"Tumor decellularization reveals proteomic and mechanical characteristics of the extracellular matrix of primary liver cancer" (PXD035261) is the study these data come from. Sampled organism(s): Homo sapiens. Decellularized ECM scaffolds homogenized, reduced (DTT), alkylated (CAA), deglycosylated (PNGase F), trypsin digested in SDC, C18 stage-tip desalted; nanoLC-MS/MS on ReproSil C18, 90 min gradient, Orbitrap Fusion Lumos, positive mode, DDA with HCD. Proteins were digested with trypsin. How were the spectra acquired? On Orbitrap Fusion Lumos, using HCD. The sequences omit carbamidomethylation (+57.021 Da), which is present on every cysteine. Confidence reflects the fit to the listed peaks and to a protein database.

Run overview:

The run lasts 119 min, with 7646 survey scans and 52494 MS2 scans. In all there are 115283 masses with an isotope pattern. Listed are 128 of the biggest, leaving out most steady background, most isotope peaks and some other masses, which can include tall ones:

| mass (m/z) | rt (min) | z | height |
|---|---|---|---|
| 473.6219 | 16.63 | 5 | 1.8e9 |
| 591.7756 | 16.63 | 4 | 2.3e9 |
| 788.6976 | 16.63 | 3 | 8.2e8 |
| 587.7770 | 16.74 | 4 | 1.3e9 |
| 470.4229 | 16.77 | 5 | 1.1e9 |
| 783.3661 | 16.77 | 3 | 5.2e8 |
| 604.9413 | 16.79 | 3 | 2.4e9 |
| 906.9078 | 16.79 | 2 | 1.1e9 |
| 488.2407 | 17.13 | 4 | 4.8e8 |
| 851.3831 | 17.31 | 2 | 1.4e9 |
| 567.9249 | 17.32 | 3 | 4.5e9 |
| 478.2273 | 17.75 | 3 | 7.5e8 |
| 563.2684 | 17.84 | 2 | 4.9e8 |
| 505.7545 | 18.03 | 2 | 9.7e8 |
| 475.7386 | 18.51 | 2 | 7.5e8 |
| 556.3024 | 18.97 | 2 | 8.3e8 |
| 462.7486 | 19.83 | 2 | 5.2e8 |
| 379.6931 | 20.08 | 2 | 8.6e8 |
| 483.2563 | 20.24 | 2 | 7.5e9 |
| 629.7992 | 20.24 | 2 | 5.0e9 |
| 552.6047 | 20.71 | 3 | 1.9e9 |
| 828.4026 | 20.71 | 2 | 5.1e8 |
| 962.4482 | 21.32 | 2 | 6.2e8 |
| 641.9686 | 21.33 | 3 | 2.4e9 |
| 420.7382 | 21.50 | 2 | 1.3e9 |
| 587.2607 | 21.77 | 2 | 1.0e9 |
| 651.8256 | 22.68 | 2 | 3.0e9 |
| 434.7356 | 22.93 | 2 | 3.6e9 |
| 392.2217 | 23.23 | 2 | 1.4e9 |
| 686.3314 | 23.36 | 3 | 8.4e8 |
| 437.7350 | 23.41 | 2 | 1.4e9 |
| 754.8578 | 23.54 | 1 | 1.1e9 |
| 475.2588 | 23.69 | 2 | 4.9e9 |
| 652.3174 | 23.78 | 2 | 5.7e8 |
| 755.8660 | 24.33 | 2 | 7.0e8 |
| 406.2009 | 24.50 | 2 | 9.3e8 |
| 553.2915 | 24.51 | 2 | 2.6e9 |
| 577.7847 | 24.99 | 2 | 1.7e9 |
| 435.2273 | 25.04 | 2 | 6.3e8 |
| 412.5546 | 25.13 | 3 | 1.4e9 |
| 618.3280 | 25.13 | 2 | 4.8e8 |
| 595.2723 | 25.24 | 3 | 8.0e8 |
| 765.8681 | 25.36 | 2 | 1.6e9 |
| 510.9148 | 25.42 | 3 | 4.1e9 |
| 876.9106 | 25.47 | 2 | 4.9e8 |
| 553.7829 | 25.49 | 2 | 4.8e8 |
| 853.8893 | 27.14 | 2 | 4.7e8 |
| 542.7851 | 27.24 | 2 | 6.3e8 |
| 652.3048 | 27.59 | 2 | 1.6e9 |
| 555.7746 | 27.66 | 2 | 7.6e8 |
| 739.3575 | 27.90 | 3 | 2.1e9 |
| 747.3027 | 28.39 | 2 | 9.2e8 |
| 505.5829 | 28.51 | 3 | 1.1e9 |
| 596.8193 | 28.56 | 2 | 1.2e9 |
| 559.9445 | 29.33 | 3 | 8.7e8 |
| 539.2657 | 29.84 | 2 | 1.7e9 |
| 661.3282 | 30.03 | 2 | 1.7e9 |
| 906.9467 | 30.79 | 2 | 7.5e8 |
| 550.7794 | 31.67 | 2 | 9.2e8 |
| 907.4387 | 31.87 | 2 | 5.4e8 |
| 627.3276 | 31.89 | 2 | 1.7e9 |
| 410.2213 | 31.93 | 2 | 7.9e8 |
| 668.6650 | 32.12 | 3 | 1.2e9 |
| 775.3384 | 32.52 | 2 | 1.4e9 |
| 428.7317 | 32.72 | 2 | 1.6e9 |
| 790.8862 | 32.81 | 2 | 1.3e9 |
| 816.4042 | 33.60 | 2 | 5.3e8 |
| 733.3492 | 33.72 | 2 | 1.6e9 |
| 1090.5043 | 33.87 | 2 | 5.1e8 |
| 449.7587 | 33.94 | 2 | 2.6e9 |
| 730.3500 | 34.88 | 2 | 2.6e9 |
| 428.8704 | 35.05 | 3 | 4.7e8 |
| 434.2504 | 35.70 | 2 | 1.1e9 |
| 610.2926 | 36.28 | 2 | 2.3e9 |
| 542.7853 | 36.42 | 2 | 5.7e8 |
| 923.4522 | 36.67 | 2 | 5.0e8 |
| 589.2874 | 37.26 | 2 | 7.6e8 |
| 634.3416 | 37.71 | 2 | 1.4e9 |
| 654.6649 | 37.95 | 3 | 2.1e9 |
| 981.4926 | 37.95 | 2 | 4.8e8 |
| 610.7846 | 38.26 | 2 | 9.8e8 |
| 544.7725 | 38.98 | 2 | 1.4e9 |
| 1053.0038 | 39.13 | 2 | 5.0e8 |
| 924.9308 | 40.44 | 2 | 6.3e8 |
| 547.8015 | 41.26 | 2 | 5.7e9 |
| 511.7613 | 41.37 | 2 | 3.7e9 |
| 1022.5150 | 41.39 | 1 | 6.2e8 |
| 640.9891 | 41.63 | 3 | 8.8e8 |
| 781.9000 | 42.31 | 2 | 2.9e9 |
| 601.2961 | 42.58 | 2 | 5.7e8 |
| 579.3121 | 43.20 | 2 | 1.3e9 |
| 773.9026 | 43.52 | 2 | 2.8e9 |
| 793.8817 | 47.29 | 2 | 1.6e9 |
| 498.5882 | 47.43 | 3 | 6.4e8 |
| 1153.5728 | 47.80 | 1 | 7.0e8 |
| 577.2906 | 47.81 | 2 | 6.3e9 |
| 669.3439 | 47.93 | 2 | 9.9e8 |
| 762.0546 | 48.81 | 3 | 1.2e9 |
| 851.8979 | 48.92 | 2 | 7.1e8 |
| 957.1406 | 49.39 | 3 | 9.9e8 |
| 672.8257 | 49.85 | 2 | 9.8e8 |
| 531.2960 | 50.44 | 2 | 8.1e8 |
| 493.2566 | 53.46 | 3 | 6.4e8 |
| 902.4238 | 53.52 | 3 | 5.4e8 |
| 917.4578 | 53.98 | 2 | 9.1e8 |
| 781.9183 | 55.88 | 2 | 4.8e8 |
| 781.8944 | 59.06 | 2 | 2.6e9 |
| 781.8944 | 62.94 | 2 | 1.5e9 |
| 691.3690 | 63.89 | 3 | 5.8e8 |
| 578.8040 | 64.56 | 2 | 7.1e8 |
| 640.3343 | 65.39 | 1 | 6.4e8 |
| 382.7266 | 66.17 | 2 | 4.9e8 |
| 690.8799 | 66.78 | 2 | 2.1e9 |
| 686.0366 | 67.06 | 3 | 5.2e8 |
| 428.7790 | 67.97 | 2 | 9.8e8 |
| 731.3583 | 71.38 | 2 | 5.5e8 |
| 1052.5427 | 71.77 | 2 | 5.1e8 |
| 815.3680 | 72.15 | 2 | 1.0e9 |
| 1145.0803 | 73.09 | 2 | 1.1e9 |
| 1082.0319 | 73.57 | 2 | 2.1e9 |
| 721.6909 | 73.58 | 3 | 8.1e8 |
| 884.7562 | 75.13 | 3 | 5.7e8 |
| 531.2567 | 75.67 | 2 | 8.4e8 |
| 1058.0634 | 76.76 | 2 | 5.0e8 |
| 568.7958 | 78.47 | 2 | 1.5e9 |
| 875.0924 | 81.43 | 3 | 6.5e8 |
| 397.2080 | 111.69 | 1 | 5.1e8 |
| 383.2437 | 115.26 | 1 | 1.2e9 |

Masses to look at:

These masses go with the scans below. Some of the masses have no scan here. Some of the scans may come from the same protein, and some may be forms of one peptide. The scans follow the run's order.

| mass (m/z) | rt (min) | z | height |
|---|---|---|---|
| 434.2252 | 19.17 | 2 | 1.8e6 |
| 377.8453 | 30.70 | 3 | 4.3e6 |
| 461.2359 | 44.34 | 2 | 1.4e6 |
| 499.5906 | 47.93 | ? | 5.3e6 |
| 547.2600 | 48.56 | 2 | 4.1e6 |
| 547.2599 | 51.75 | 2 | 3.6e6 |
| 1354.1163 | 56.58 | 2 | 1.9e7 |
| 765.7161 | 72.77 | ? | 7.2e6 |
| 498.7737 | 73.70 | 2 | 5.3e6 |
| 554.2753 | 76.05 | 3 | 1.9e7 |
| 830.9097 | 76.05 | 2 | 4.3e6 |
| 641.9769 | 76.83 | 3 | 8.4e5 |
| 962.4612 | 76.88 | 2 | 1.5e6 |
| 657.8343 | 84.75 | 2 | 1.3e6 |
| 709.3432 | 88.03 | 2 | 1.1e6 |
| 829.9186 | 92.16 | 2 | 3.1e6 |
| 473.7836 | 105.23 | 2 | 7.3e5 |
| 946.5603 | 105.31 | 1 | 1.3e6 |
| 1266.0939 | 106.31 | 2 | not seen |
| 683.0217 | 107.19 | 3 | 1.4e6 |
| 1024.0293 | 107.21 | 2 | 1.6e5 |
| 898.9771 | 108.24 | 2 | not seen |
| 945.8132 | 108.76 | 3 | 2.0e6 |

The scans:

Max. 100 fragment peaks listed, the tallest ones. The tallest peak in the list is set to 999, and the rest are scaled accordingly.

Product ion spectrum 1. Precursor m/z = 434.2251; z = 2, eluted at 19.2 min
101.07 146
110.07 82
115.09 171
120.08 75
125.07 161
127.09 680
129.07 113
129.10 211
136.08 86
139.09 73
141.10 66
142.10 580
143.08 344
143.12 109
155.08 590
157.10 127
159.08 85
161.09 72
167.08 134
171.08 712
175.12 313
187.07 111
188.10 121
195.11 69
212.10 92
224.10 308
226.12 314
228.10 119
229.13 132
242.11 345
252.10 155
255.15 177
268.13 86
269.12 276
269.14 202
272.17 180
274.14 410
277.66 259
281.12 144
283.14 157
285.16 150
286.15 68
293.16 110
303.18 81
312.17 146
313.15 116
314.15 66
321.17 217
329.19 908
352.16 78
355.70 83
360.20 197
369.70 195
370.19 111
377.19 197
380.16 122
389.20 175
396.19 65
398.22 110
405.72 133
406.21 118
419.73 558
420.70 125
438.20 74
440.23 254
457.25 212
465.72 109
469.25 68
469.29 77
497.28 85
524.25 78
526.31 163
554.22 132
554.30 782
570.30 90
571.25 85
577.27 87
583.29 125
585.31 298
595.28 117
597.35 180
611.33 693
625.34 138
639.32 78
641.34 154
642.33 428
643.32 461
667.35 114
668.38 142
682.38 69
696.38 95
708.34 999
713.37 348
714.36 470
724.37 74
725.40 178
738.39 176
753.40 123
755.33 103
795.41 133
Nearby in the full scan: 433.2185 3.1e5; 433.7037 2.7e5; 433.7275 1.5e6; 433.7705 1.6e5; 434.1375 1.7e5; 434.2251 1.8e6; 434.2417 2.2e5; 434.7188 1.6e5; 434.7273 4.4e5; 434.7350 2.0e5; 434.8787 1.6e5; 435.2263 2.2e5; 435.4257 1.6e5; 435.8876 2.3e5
Best candidate: GPQGAPGQR [high, 99%]
Interpreted peaks:
- y1, 175.12
- y2, 303.18
- y3, 360.20
- y4, 457.25
- y4 2+, 229.13
- y6, 585.31
- y6 2+, 293.16
- y7, 713.37
- y8 2+, 405.72
- b2, 155.08
- b3, 283.14
- y2-NH3, 286.15
- y4-NH3, 440.23
- a2, 127.09
- a3, 255.15
- immonium Q, 101.07

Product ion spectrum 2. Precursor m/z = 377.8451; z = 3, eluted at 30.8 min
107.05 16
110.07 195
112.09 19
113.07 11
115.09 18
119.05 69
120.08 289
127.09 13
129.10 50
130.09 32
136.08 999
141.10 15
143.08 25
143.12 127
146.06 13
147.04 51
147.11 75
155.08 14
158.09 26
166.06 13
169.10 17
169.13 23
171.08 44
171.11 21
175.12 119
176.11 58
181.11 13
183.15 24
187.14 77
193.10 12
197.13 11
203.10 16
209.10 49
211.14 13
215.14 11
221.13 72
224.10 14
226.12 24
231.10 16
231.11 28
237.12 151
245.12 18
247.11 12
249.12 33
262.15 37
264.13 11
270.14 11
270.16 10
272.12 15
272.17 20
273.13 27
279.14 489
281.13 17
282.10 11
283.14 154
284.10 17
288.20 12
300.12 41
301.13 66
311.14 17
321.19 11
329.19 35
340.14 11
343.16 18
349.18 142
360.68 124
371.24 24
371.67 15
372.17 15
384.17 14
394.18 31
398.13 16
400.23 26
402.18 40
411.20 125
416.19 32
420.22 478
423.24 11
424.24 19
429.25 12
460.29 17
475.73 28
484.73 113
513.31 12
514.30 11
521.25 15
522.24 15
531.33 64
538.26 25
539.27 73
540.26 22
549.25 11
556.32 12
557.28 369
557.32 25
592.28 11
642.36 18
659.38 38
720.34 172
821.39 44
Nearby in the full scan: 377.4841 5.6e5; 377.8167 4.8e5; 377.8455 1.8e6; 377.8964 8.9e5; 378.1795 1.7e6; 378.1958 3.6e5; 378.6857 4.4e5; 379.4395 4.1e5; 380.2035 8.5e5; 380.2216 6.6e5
Best candidate: YFTYHASSR [high, 99%]
Interpreted peaks:
- y1, 175.12
- y2, 262.15
- y3, 349.18
- y4, 420.22
- y5, 557.28
- y5 2+, 279.14
- y6, 720.34
- y6 2+, 360.68
- y7, 821.39
- y7 2+, 411.20
- y8 2+, 484.73
- b2, 311.14
- y1-NH3, 158.09
- y2-NH3, 245.12
- y5-H2O, 539.27
- y5-H2O 2+, 270.14
- y8-H2O 2+, 475.73
- b3-H2O, 394.18
- a2, 283.14
- precursor-NH3 3+, 372.17
- int(HA-CO), 181.11
- int(HA), 209.10
- int(FT-CO), 221.13
- int(FT-H2O), 231.11
- int(FT), 249.12
- int(YH-CO), 273.13
- int(YH), 301.13
- int(TYH-H2O), 384.17
- int(TYH), 402.18
- int(FTYH), 549.25
- immonium H, 110.07
- immonium R-NH3, 112.09
- immonium F, 120.08
- immonium Y, 136.08

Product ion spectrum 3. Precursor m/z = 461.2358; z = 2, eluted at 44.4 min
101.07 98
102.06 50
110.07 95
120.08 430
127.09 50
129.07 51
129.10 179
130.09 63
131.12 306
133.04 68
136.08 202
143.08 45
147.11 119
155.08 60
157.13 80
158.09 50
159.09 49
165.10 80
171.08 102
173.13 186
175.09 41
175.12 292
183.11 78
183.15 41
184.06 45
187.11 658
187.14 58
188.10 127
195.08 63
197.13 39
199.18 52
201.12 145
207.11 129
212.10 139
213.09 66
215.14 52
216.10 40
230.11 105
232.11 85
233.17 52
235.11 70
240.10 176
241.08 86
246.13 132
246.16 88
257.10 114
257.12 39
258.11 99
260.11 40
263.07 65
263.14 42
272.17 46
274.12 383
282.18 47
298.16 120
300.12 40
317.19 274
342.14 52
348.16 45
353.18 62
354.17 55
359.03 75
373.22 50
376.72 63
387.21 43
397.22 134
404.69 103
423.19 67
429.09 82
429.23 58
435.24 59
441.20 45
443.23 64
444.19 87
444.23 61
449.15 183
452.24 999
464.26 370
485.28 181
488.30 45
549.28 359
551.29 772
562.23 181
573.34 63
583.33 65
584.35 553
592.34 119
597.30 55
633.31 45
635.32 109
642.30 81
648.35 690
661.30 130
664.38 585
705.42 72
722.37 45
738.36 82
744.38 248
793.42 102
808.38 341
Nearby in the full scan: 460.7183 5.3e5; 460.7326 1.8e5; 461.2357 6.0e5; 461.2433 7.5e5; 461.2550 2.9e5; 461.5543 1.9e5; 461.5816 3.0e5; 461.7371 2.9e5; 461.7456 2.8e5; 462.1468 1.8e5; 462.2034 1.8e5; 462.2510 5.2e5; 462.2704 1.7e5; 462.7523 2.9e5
Best candidate: LCVNLM[Oxidation]R [high, 99%]
Interpreted peaks:
- y1, 175.12
- y3, 435.24
- y4, 549.28
- y5, 648.35
- y6, 808.38
- y6 2+, 404.69
- b2, 274.12
- y1-NH3, 158.09
- y4-CH4SO, 485.28
- y5-CH4SO, 584.35
- y6-CH4SO, 744.38
- a2, 246.13
- precursor-CH4SO 2+, 429.23
- immonium C(cam), 133.04

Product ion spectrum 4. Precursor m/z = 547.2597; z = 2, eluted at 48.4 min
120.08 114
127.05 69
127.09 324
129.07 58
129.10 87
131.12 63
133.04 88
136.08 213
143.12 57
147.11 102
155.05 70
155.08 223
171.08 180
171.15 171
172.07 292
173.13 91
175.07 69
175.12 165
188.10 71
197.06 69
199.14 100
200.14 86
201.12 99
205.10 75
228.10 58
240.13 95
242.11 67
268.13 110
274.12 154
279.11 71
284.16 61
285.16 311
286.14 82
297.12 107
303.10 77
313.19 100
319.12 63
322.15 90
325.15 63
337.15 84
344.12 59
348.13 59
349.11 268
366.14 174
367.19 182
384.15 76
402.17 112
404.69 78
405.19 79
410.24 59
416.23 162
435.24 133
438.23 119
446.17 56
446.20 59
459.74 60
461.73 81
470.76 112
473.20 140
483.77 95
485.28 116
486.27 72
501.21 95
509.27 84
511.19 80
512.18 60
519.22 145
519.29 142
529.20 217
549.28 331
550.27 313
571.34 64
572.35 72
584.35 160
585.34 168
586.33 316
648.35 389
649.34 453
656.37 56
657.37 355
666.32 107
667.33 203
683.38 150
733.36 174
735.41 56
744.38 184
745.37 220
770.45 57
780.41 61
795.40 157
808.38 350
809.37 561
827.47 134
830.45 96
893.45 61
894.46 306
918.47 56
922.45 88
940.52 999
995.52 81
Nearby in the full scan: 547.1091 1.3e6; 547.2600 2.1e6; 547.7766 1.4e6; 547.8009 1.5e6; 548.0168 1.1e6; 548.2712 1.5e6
Best candidate: GNLCVN[Deamidated]LM[Oxidation]R [high, 98%]
Interpreted peaks:
- y1, 175.12
- y2, 322.15
- y3, 435.24
- y4, 550.27
- y5, 649.34
- y6, 809.37
- y6 2+, 405.19
- y7, 922.45
- y7 2+, 461.73
- b2, 172.07
- b3, 285.16
- y4-CH4SO, 486.27
- y5-CH4SO, 585.34
- y6-CH4SO, 745.37
- b2-NH3, 155.05
- b3-NH3, 268.13
- immonium C(cam), 133.04

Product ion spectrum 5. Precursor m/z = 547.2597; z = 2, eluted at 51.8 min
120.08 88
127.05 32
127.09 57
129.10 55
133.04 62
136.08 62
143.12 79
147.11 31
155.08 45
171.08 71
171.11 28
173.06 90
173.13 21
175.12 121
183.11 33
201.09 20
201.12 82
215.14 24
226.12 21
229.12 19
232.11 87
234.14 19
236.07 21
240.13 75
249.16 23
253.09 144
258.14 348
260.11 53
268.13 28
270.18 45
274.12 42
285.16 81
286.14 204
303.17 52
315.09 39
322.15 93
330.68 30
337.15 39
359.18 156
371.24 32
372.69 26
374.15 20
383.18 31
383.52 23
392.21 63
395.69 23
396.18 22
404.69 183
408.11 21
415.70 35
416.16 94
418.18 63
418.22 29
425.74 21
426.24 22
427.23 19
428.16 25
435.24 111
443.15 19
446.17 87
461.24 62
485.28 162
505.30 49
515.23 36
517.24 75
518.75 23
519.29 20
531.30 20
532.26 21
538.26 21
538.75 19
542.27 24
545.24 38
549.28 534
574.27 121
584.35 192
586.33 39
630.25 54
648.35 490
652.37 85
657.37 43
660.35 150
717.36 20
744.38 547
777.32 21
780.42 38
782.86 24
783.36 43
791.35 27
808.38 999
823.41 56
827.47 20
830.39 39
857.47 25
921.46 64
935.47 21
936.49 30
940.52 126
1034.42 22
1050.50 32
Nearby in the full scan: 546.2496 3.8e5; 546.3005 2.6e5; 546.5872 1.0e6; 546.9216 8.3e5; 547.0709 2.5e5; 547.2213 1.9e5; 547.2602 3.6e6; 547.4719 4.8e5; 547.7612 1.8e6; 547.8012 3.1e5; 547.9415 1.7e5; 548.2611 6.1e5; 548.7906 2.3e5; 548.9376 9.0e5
The same precursor as scan 4, but 3 min later. A modification may sit on another residue here, which would move the fragments between the two sites. Recurring here: that scan's y1, y2 and y3.
Best candidate: GN[Deamidated]LCVNLM[Oxidation]R [high, 99%]
Interpreted peaks:
- y1, 175.12
- y2, 322.15
- y3, 435.24
- y4, 549.28
- y5, 648.35
- y6, 808.38
- y6 2+, 404.69
- y7, 921.46
- y7 2+, 461.24
- y8 2+, 518.75
- b2, 173.06
- b3, 286.14
- b4, 446.17
- b5, 545.24
- y3-CH4SO, 371.24
- y4-CH4SO, 485.28
- y4-NH3, 532.26
- y5-CH4SO, 584.35
- y6-CH4SO, 744.38
- y6-NH3, 791.35
- y6-CH4SO 2+, 372.69
- y6-NH3 2+, 396.18
- y7-CH4SO, 857.47
- b3-H2O, 268.13
- b4-H2O, 428.16
- a3, 258.14
- a4, 418.18
- a5, 517.24
- precursor-H2O 2+, 538.26
- precursor-NH3 2+, 538.75
- int(N[Deamidated]L-CO), 201.12
- int(N[Deamidated]L), 229.12
- int(CV-CO), 232.11
- int(CV), 260.11
- int(LC), 274.12
- int(CVN), 374.15
- immonium C(cam), 133.04

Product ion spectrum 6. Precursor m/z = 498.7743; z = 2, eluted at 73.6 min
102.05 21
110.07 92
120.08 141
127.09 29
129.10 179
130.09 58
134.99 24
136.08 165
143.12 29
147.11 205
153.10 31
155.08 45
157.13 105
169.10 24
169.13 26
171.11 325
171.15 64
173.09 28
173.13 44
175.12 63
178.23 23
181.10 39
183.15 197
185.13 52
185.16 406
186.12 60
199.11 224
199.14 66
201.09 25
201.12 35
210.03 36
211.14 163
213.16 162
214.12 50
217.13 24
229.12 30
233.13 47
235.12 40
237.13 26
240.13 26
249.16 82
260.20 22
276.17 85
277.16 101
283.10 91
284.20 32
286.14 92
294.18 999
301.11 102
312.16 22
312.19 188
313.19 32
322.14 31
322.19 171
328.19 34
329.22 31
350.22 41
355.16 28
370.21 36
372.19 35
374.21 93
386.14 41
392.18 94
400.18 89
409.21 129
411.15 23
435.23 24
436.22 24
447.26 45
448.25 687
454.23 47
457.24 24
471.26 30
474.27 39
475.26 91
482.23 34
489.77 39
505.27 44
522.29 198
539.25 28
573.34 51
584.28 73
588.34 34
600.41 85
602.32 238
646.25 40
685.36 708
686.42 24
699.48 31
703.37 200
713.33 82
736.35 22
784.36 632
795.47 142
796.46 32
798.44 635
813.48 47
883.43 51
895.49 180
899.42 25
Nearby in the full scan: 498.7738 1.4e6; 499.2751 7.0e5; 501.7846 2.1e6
Best candidate: TPLYIDFK [high, 99%]
Interpreted peaks:
- y1, 147.11
- y2, 294.18
- y3, 409.21
- y4, 522.29
- y5, 685.36
- y6, 798.44
- y7, 895.49
- y7 2+, 448.25
- b2, 199.11
- b3, 312.19
- b4, 475.26
- b5, 588.34
- b6, 703.37
- y1-H2O, 129.10
- y1-NH3, 130.09
- y2-H2O, 276.17
- y2-NH3, 277.16
- y3-NH3, 392.18
- y4-NH3, 505.27
- b2-H2O, 181.10
- b4-H2O, 457.24
- a2, 171.11
- a3, 284.20
- a4, 447.26
- precursor-H2O 2+, 489.77
- int(PL-CO), 183.15
- int(ID-CO), 201.12
- int(PL), 211.14
- int(ID), 229.12
- int(PLY), 374.21
- int(YIDF), 539.25
- int(PLYID), 602.32
- immonium F, 120.08
- immonium Y, 136.08

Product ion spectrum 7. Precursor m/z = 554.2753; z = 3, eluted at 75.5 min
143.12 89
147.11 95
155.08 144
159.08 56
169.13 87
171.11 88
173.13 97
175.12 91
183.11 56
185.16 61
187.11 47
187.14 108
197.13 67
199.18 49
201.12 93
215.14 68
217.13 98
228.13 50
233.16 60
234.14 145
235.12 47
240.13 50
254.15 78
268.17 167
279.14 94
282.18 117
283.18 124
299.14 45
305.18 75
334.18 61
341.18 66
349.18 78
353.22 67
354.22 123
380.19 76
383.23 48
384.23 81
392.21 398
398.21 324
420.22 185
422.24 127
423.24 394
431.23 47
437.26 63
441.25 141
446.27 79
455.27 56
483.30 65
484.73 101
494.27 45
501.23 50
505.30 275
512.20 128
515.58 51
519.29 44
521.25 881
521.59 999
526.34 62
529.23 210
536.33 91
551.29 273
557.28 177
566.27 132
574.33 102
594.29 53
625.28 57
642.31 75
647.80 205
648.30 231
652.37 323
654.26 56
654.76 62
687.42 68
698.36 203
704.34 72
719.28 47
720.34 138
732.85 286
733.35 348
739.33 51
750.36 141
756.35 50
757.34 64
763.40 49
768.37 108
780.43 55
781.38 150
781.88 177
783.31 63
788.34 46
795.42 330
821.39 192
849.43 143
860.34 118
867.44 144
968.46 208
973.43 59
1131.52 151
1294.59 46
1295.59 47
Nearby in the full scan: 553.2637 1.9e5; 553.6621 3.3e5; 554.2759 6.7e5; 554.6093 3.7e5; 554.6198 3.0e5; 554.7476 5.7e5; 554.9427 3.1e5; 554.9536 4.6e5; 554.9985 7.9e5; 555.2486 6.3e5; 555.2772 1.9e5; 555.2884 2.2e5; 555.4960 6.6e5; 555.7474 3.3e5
Against scan 2, this peptide measures about 529.29 Da heavier. The peaks in common include that scan's y1, y3, y4, y5, y5 2+, y6, y7 and y8 2+.
Best candidate: VPGLYYFTYHASSR [high, 99%]
Interpreted peaks:
- y1, 175.12
- y3, 349.18
- y4, 420.22
- y5, 557.28
- y5 2+, 279.14
- y6, 720.34
- y7, 821.39
- y8, 968.46
- y8 2+, 484.73
- y9, 1131.52
- y9 2+, 566.27
- y10, 1294.59
- y10 2+, 647.80
- y11 2+, 704.34
- y12 2+, 732.85
- y13 2+, 781.38
- y13 3+, 521.25
- b2, 197.13
- b3, 254.15
- a2, 169.13
- y13 3+ iso1, 521.59
- y10 2+ iso1, 648.30
- y12 2+ iso1, 733.35
- y13 2+ iso1, 781.88
- y10 iso1, 1295.59

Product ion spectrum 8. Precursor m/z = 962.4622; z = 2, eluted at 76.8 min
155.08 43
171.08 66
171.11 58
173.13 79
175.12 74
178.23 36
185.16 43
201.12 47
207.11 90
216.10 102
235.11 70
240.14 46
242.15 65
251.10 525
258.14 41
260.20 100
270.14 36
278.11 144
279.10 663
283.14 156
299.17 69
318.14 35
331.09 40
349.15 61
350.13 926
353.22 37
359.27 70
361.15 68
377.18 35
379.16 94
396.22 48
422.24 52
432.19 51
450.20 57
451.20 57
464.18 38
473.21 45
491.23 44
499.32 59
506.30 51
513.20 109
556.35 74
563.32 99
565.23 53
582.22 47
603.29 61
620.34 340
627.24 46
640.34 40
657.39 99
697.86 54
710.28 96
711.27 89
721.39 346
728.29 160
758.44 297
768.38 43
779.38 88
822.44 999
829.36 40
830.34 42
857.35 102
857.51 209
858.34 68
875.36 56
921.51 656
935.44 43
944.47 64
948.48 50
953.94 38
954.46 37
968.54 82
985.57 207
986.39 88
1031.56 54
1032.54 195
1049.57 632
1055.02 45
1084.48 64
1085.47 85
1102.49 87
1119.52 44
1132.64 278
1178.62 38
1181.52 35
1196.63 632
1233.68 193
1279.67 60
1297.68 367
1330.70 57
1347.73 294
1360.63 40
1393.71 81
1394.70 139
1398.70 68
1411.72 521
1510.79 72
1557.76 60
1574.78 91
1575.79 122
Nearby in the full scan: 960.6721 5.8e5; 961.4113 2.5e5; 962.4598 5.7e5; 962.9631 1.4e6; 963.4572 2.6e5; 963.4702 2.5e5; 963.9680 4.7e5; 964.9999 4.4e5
Best candidate: DYAYNTFQVTTGGM[Oxidation]VLK [high, 99%]
Interpreted peaks:
- y2, 260.20
- y3, 359.27
- y4, 506.30
- y5, 563.32
- y6, 620.34
- y7, 721.39
- y8, 822.44
- y9, 921.51
- y10, 1049.57
- y11, 1196.63
- y12, 1297.68
- y13, 1411.72
- y14, 1574.78
- b2, 279.10
- b3, 350.13
- b4, 513.20
- b5, 627.24
- b6, 728.29
- b7, 875.36
- b9, 1102.49
- y5-CH4SO, 499.32
- y6-CH4SO, 556.35
- y7-CH4SO, 657.39
- y8-CH4SO, 758.44
- y9-CH4SO, 857.51
- y10-CH4SO, 985.57
- y10-H2O, 1031.56
- y10-NH3, 1032.54
- y11-CH4SO, 1132.64
- y11-H2O, 1178.62
- y12-CH4SO, 1233.68
- y12-H2O, 1279.67
- y12-H2O 2+, 640.34
- y13-CH4SO, 1347.73
- y13-H2O, 1393.71
- y13-NH3, 1394.70
- y14-CH4SO, 1510.79
- y14-NH3, 1557.76
- y14-NH3 2+, 779.38
- b6-H2O, 710.28
- b6-NH3, 711.27
- b7-H2O, 857.35
- b7-NH3, 858.34
- b8-NH3, 986.39
- b9-H2O, 1084.48
- a2, 251.10
- precursor-NH3 2+, 953.94
- int(VT-CO), 173.13
- int(VT), 201.12
- int(YA-CO), 207.11
- int(NT), 216.10
- int(YA), 235.11
- int(YN), 278.11
- int(AYN), 349.15
- int(GGM[Oxidation]V), 361.15
- int(TFQ), 377.18
- int(YNT), 379.16
- int(AYNT), 450.20
- int(NTFQ), 491.23
- b9-H2O iso1, 1085.47
- y14 iso1, 1575.79

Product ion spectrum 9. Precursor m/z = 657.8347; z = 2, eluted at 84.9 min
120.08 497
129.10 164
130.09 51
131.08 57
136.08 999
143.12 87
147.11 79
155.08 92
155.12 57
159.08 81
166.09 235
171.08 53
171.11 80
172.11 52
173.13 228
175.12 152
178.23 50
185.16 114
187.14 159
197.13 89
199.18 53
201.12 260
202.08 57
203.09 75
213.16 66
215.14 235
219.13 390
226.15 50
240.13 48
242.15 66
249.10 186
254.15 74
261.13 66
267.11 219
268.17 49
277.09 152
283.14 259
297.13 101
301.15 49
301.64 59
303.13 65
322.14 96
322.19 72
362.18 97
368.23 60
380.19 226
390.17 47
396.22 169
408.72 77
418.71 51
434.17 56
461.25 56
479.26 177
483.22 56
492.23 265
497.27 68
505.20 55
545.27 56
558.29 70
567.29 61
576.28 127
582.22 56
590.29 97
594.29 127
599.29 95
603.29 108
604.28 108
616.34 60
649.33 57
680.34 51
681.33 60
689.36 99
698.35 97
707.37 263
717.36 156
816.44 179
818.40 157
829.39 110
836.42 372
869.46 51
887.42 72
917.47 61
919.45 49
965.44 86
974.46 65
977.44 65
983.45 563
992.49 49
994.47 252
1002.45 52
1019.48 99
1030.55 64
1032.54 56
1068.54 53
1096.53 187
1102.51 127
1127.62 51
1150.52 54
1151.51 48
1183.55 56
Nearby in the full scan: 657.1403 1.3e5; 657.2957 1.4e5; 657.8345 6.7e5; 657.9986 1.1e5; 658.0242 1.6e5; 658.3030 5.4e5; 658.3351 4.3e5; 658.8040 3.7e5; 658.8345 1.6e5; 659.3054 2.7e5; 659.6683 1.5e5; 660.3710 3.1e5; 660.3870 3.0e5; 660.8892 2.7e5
Best candidate: EHIVDLEM[Oxidation]LTV [high, 99%]
Interpreted peaks:
- y2, 219.13
- b2, 267.11
- b3, 380.19
- b4, 479.26
- b5, 594.29
- b6, 707.37
- b7, 836.42
- b7 2+, 418.71
- b8, 983.45
- b8 2+, 492.23
- b9, 1096.53
- b10 2+, 599.29
- y2-H2O, 201.12
- y5-H2O, 590.29
- y8-H2O, 917.47
- y9-H2O, 1030.55
- b2-H2O, 249.10
- b3-H2O, 362.18
- b4-H2O, 461.25
- b5-H2O, 576.28
- b6-H2O, 689.36
- b7-H2O, 818.40
- b8-CH4SO, 919.45
- b8-H2O, 965.44
- b8-H2O 2+, 483.22
- b9-CH4SO, 1032.54
- a9, 1068.54
- int(LEM[Oxidation]), 390.17
- int(DLEM[Oxidation]), 505.20

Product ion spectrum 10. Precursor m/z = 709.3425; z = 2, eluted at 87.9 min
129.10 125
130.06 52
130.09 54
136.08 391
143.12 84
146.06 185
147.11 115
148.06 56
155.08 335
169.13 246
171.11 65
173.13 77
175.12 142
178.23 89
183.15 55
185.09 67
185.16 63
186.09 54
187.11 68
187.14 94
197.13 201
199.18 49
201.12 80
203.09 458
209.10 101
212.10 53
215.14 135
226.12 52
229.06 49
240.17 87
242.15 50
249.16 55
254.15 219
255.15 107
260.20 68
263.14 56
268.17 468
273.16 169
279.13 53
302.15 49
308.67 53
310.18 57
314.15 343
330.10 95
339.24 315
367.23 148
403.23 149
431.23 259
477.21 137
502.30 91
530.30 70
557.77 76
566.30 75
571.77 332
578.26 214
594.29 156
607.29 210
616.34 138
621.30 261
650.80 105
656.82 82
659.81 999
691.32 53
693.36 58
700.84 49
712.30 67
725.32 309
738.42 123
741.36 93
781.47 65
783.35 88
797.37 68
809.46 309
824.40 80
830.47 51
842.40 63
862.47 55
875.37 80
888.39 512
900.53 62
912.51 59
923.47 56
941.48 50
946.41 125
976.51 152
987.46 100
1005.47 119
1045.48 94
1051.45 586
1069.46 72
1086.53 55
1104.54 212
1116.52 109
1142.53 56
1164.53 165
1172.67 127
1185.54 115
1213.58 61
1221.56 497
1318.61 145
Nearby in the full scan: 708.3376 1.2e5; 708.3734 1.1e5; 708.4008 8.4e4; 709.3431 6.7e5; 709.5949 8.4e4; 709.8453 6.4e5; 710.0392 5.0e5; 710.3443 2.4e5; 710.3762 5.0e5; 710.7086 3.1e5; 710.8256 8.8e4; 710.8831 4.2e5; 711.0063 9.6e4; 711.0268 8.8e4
Relative to scan 7, this peptide measures about 243.13 Da lighter. The peaks in common include that scan's b2 and b3. Shifted by that mass: scan 7's y5 to 314.15 (y3 here), y6 to 477.21 (y4 here), y7 to 578.26 (y5 here), y8 to 725.32 (y6 here), y9 to 888.39 (y7 here).
Best candidate: VPGLYYFTYHAS [high, 99%]
Interpreted peaks:
- y3, 314.15
- y4, 477.21
- y5, 578.26
- y6, 725.32
- y7, 888.39
- y8, 1051.45
- y9, 1164.53
- y10, 1221.56
- y11, 1318.61
- y11 2+, 659.81
- b2, 197.13
- b3, 254.15
- b4, 367.23
- b5, 530.30
- b6, 693.36
- b8, 941.48
- b9, 1104.54
- b10 2+, 621.30
- b11 2+, 656.82
- y11-H2O 2+, 650.80
- b8-H2O, 923.47
- b9-H2O, 1086.53
- a2, 169.13
- a4, 339.24
- a5, 502.30
- int(GL-CO), 143.12
- int(PG), 155.08
- int(GL), 171.11
- int(HA), 209.10
- int(PGL), 268.17
- int(PGLY), 431.23
- int(PGLYY), 594.29
- int(PGLYYF), 741.36
- immonium Y, 136.08

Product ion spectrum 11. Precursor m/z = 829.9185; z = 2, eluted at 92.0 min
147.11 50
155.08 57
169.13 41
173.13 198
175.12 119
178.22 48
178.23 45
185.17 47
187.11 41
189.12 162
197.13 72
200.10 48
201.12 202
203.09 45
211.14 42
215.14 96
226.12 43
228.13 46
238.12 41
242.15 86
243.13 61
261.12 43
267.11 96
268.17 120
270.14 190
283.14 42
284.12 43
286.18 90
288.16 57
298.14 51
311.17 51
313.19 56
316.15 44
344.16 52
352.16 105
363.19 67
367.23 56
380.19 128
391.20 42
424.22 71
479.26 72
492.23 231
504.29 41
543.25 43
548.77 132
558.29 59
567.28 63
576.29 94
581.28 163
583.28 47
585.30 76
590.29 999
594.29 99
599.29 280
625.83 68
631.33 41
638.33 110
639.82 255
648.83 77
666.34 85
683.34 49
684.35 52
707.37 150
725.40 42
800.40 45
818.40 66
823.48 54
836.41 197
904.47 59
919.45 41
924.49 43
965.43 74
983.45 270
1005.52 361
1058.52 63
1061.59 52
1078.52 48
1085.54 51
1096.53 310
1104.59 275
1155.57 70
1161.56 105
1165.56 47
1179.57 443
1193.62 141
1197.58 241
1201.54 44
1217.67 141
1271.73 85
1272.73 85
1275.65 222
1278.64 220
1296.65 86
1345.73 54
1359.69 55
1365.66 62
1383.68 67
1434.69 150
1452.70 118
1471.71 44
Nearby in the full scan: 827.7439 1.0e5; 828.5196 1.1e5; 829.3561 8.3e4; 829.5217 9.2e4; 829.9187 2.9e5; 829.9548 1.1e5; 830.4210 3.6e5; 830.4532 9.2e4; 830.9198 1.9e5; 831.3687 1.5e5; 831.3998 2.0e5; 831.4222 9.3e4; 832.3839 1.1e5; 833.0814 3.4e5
Against scan 9, the neutral mass is about 344.17 Da heavier. Shared peaks include scan 9's b4, b5, b6, b7, b8, b8 2+, b9 and b10 2+.
Best candidate: EHIVDLEM[Oxidation]LTVSSIG [high, 99%]
Interpreted peaks:
- y2, 189.12
- y4, 363.19
- b2, 267.11
- b3, 380.19
- b4, 479.26
- b5, 594.29
- b6, 707.37
- b7, 836.41
- b8, 983.45
- b8 2+, 492.23
- b9, 1096.53
- b9 2+, 548.77
- b10, 1197.58
- b10 2+, 599.29
- b11, 1296.65
- b11 2+, 648.83
- b12, 1383.68
- b7-H2O, 818.40
- b8-CH4SO, 919.45
- b8-H2O, 965.43
- b9-H2O, 1078.52
- b10-H2O, 1179.57
- b10-H2O 2+, 590.29
- b11-H2O, 1278.64
- b11-H2O 2+, 639.82
- b12-H2O, 1365.66
- b12-H2O 2+, 683.34
- b13-H2O, 1452.70
- int(TV-CO), 173.13
- int(VS), 187.11
- int(LT-H2O), 197.13
- int(TV), 201.12
- int(LT), 215.14
- int(LE), 243.13
- int(TVS-H2O), 270.14
- int(TVS), 288.16

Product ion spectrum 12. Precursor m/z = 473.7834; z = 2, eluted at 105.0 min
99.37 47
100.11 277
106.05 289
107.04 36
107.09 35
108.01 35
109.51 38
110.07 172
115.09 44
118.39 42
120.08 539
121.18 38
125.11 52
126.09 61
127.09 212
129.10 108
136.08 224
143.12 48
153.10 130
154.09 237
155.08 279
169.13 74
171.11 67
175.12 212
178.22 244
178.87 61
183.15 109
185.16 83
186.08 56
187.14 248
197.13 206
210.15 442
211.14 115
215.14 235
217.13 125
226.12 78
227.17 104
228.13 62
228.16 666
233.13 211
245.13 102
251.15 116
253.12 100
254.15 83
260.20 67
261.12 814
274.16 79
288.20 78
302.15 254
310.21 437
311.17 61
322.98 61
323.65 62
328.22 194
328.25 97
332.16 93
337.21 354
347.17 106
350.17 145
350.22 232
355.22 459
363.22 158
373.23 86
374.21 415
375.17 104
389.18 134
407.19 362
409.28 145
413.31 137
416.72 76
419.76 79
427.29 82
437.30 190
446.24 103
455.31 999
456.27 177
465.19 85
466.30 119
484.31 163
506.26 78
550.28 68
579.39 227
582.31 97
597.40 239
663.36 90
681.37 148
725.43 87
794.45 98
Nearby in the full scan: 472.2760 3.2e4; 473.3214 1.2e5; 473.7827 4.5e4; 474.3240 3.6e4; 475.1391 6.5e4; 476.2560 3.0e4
Best candidate: LTIIVGPFS [high, 99%]
Interpreted peaks:
- y1, 106.05
- y2, 253.12
- y3, 350.17
- y4, 407.19
- y5, 506.26
- b2, 215.14
- b3, 328.22
- b6, 597.40
- y3-H2O, 332.16
- y4-H2O, 389.18
- b2-H2O, 197.13
- b3-H2O, 310.21
- b6-H2O, 579.39
- a2, 187.14
- int(VGP), 254.15
- int(GPF), 302.15
- int(TIIV), 427.29
- immonium F, 120.08

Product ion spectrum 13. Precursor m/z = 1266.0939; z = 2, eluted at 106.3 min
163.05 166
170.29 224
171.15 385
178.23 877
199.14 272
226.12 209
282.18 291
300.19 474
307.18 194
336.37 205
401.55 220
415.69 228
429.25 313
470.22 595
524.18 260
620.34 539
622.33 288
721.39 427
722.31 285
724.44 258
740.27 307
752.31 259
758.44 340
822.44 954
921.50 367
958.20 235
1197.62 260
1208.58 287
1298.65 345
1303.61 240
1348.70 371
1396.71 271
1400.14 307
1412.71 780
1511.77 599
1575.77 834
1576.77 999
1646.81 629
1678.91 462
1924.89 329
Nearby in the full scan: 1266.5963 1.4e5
Compared with scan 8, this peptide measures about 607.26 Da heavier. The peaks in common include scan 8's y6, y7, y8 and y9.
Best candidate: VVTFCDYAYNTFQ[Deamidated]VTTGGM[Oxidation]VLK [fairly high, 95%]
Interpreted peaks:
- y6, 620.34
- y7, 721.39
- y8, 822.44
- y9, 921.50
- y11, 1197.62
- y12, 1298.65
- y13, 1412.71
- y14, 1575.77
- y15, 1646.81
- y17, 1924.89
- b2, 199.14
- b3, 300.19
- b6, 722.31
- y8-CH4SO, 758.44
- y13-CH4SO, 1348.70
- y14-CH4SO, 1511.77
- b3-H2O, 282.18
- b4-H2O, 429.25
- a2, 171.15
- int(TFCD), 524.18
- y14 iso1, 1576.77

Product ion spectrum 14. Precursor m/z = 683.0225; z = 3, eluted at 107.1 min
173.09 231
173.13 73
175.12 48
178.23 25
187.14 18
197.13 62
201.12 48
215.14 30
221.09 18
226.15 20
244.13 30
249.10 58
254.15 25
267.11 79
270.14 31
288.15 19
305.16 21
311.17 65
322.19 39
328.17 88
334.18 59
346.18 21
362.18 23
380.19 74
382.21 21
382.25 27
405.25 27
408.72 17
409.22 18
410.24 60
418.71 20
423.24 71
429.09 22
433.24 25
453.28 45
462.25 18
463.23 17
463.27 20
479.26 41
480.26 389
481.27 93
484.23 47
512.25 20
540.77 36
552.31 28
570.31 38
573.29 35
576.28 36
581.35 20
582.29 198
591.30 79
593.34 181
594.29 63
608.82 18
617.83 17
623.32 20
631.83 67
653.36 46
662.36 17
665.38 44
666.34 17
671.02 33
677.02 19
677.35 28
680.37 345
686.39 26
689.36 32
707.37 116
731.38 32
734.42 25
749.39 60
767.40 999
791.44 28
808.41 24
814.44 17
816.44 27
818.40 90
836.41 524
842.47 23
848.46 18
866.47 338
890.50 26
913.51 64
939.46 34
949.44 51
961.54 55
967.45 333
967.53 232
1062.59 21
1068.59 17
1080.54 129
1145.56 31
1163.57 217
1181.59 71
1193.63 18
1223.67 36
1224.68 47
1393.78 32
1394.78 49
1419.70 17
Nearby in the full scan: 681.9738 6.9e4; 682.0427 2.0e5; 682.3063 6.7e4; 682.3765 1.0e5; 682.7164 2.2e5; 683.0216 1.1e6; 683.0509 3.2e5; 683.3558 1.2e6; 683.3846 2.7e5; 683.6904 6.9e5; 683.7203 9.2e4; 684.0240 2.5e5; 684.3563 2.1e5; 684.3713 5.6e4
Against scan 11, this peptide measures about 388.22 Da heavier. Recurring here: that scan's b2, b3, b4, b5, b6 and b7.
Best candidate: EHIVDLEMLTVSSIGTFR [high, 99%]
Interpreted peaks:
- y1, 175.12
- y2, 322.19
- y3, 423.24
- y4, 480.26
- y5, 593.34
- y6, 680.37
- y7, 767.40
- y8, 866.47
- y9, 967.53
- b2, 267.11
- b3, 380.19
- b4, 479.26
- b5, 594.29
- b6, 707.37
- b7, 836.41
- b7 2+, 418.71
- b8, 967.45
- b8 2+, 484.23
- b9, 1080.54
- b9 2+, 540.77
- b10, 1181.59
- b10 2+, 591.30
- y2-NH3, 305.16
- y4-H2O, 462.25
- y4-NH3, 463.23
- y6-H2O, 662.36
- y7-H2O, 749.39
- y8-H2O, 848.46
- y10-H2O, 1062.59
- y11-H2O, 1193.63
- b2-H2O, 249.10
- b3-H2O, 362.18
- b5-H2O, 576.28
- b6-H2O, 689.36
- b7-H2O, 818.40
- b8-H2O, 949.44
- b10-H2O, 1163.57
- b10-H2O 2+, 582.29
- b11-H2O 2+, 631.83
- a7, 808.41
- a8, 939.46
- precursor-H2O 3+, 677.02
- precursor-NH3 3+, 677.35
- int(TV-CO), 173.13
- int(LT-CO), 187.14
- int(LT-H2O), 197.13
- int(TV), 201.12
- int(LT), 215.14
- int(TVS-H2O), 270.14
- int(TVS), 288.15
- int(MLT-H2O), 328.17
- int(MLT), 346.18

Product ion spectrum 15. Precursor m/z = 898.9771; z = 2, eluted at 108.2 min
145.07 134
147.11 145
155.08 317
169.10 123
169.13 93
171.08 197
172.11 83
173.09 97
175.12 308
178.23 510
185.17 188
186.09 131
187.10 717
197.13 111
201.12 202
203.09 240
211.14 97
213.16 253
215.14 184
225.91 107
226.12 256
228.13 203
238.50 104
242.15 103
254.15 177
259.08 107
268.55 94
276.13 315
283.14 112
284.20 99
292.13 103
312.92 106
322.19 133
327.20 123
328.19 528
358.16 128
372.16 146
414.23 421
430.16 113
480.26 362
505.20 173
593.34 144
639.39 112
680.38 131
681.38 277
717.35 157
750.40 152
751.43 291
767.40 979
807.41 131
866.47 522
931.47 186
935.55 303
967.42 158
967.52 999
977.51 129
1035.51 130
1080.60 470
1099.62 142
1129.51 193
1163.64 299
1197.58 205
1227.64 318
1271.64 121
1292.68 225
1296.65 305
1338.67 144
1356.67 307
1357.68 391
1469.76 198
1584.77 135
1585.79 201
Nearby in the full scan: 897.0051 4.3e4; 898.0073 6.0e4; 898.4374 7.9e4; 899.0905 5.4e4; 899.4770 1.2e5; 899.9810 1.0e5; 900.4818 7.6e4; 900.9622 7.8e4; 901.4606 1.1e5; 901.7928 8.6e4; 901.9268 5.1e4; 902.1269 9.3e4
Compared with scan 14, this peptide measures about 250.11 Da lighter. The peaks in common include scan 14's y1, y2, y4, y5, y6, y7, y8 and y9. Moved by the same mass: scan 14's b8 to 717.35 (b6 here).
Best candidate: IVDLEM[Oxidation]LTVSSIGTFR [high, 99%]
Interpreted peaks:
- y1, 175.12
- y2, 322.19
- y4, 480.26
- y5, 593.34
- y6, 680.38
- y7, 767.40
- y8, 866.47
- y9, 967.52
- y10, 1080.60
- y11, 1227.64
- y12, 1356.67
- y13, 1469.76
- b2, 213.16
- b3, 328.19
- b6, 717.35
- y11-CH4SO, 1163.64
- y12-CH4SO, 1292.68
- y12-H2O, 1338.67
- a2, 185.17
- int(DLE), 358.16
- int(DLEM[Oxidation]), 505.20
- y12 iso1, 1357.68

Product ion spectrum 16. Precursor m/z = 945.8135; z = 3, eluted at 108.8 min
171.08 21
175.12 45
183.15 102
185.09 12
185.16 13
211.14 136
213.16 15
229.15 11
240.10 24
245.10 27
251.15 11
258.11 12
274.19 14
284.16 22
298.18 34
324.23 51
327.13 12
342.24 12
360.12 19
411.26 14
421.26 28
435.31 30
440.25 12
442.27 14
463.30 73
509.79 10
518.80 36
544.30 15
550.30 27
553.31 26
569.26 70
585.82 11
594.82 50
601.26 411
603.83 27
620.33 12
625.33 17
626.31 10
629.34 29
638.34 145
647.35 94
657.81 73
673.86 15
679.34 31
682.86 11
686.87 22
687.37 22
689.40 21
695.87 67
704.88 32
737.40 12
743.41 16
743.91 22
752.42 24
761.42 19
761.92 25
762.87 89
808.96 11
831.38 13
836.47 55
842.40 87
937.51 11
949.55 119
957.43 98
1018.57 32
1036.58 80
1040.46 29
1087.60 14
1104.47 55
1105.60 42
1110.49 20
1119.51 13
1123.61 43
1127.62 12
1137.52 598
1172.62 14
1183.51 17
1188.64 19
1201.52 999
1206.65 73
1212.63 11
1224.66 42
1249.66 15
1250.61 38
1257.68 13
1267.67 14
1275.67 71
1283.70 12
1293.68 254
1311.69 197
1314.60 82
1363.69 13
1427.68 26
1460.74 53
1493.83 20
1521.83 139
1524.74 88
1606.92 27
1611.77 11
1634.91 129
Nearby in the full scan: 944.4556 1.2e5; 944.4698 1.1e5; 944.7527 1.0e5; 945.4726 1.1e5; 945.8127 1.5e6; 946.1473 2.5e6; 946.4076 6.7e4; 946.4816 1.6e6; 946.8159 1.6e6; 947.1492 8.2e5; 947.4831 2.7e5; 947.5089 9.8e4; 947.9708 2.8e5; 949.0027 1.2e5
Best candidate: VILHPEFLSSTSPLLPM[Oxidation]DYEEFVR [high, 99%]
Interpreted peaks:
- y1, 175.12
- y2, 274.19
- y3, 421.26
- y4, 550.30
- y5, 679.34
- y6, 842.40
- y7, 957.43
- y8, 1104.47
- y9, 1201.52
- y9 2+, 601.26
- y10, 1314.60
- y10 2+, 657.81
- y11, 1427.68
- y12, 1524.74
- y12 2+, 762.87
- y13, 1611.77
- b2, 213.16
- b4, 463.30
- b6, 689.40
- b7, 836.47
- b8, 949.55
- b9, 1036.58
- b9 2+, 518.80
- b10, 1123.61
- b11, 1224.66
- b12, 1311.69
- b13 2+, 704.88
- b14, 1521.83
- b14 2+, 761.42
- b15, 1634.91
- y8-CH4SO, 1040.46
- y9-CH4SO, 1137.52
- y9-H2O, 1183.51
- y9-CH4SO 2+, 569.26
- y10-CH4SO, 1250.61
- y11-CH4SO, 1363.69
- y12-CH4SO, 1460.74
- b9-H2O, 1018.57
- b9-H2O 2+, 509.79
- b10-H2O, 1105.60
- b10-H2O 2+, 553.31
- b11-H2O, 1206.65
- b11-H2O 2+, 603.83
- b12-H2O, 1293.68
- b12-H2O 2+, 647.35
- b13-H2O 2+, 695.87
- b14-H2O 2+, 752.42
- b15-H2O 2+, 808.96
- a2, 185.16
- a4, 435.31
- a12, 1283.70
- a14, 1493.83
- a15, 1606.92
- int(PL-CO), 183.15
- int(SP), 185.09
- int(PL), 211.14
- int(PM[Oxidation]), 245.10
- int(LH), 251.15
- int(SPL), 298.18
- int(PLL), 324.23
- int(PM[Oxidation]D), 360.12
- int(SPLL), 411.26
- b14 2+ iso1, 761.92

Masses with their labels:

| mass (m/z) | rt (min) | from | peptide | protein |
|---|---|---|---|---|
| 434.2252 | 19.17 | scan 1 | GPQGAPGQR | COL5A2 |
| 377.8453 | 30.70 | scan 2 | YFTYHASSR | C1QB |
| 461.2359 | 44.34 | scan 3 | LCVNLM[Oxidation]R | C1QB |
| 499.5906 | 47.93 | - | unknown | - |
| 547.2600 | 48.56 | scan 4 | GNLCVN[Deamidated]LM[Oxidation]R | C1QB |
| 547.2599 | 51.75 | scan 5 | GN[Deamidated]LCVNLM[Oxidation]R | C1QB |
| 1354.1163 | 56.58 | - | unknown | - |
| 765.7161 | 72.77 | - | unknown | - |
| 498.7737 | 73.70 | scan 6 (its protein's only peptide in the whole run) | TPLYIDFK | BMP10 (rests on one peptide) |
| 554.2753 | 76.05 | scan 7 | VPGLYYFTYHASSR | C1QB |
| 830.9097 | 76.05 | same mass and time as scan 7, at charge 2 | VPGLYYFTYHASSR | C1QB |
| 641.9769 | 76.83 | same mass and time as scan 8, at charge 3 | DYAYNTFQVTTGGM[Oxidation]VLK | C1QB |
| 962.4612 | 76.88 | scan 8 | DYAYNTFQVTTGGM[Oxidation]VLK | C1QB |
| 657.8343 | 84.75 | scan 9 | EHIVDLEM[Oxidation]LTV | EFEMP1 |
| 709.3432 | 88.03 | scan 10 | VPGLYYFTYHAS | C1QB |
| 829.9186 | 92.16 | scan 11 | EHIVDLEM[Oxidation]LTVSSIG | EFEMP1 |
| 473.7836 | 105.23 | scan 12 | LTIIVGPFS | EFEMP1 |
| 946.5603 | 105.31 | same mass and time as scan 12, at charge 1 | LTIIVGPFS | EFEMP1 |
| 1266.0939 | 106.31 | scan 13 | VVTFCDYAYNTFQ[Deamidated]VTTGGM[Oxidation]VLK | C1QB |
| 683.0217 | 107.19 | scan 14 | EHIVDLEMLTVSSIGTFR | EFEMP1 |
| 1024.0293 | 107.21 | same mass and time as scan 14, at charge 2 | EHIVDLEMLTVSSIGTFR | EFEMP1 |
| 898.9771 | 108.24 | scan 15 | IVDLEM[Oxidation]LTVSSIGTFR | EFEMP1 |
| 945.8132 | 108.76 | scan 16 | VILHPEFLSSTSPLLPM[Oxidation]DYEEFVR | GYS2 |

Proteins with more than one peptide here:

- Scans 2, 3, 4, 5, 7, 8, 10 and 13: 7 peptides of Complement C1q subcomponent subunit B (C1QB, P02746). These scans cover residues 164-186 and 194-215 of its 253 residues.
- Scans 9, 11, 12, 14 and 15: 5 peptides of EGF-containing fibulin-like extracellular matrix protein 1 (EFEMP1, Q12805). These scans cover residues 460-477 and 484-492 of its 493 residues.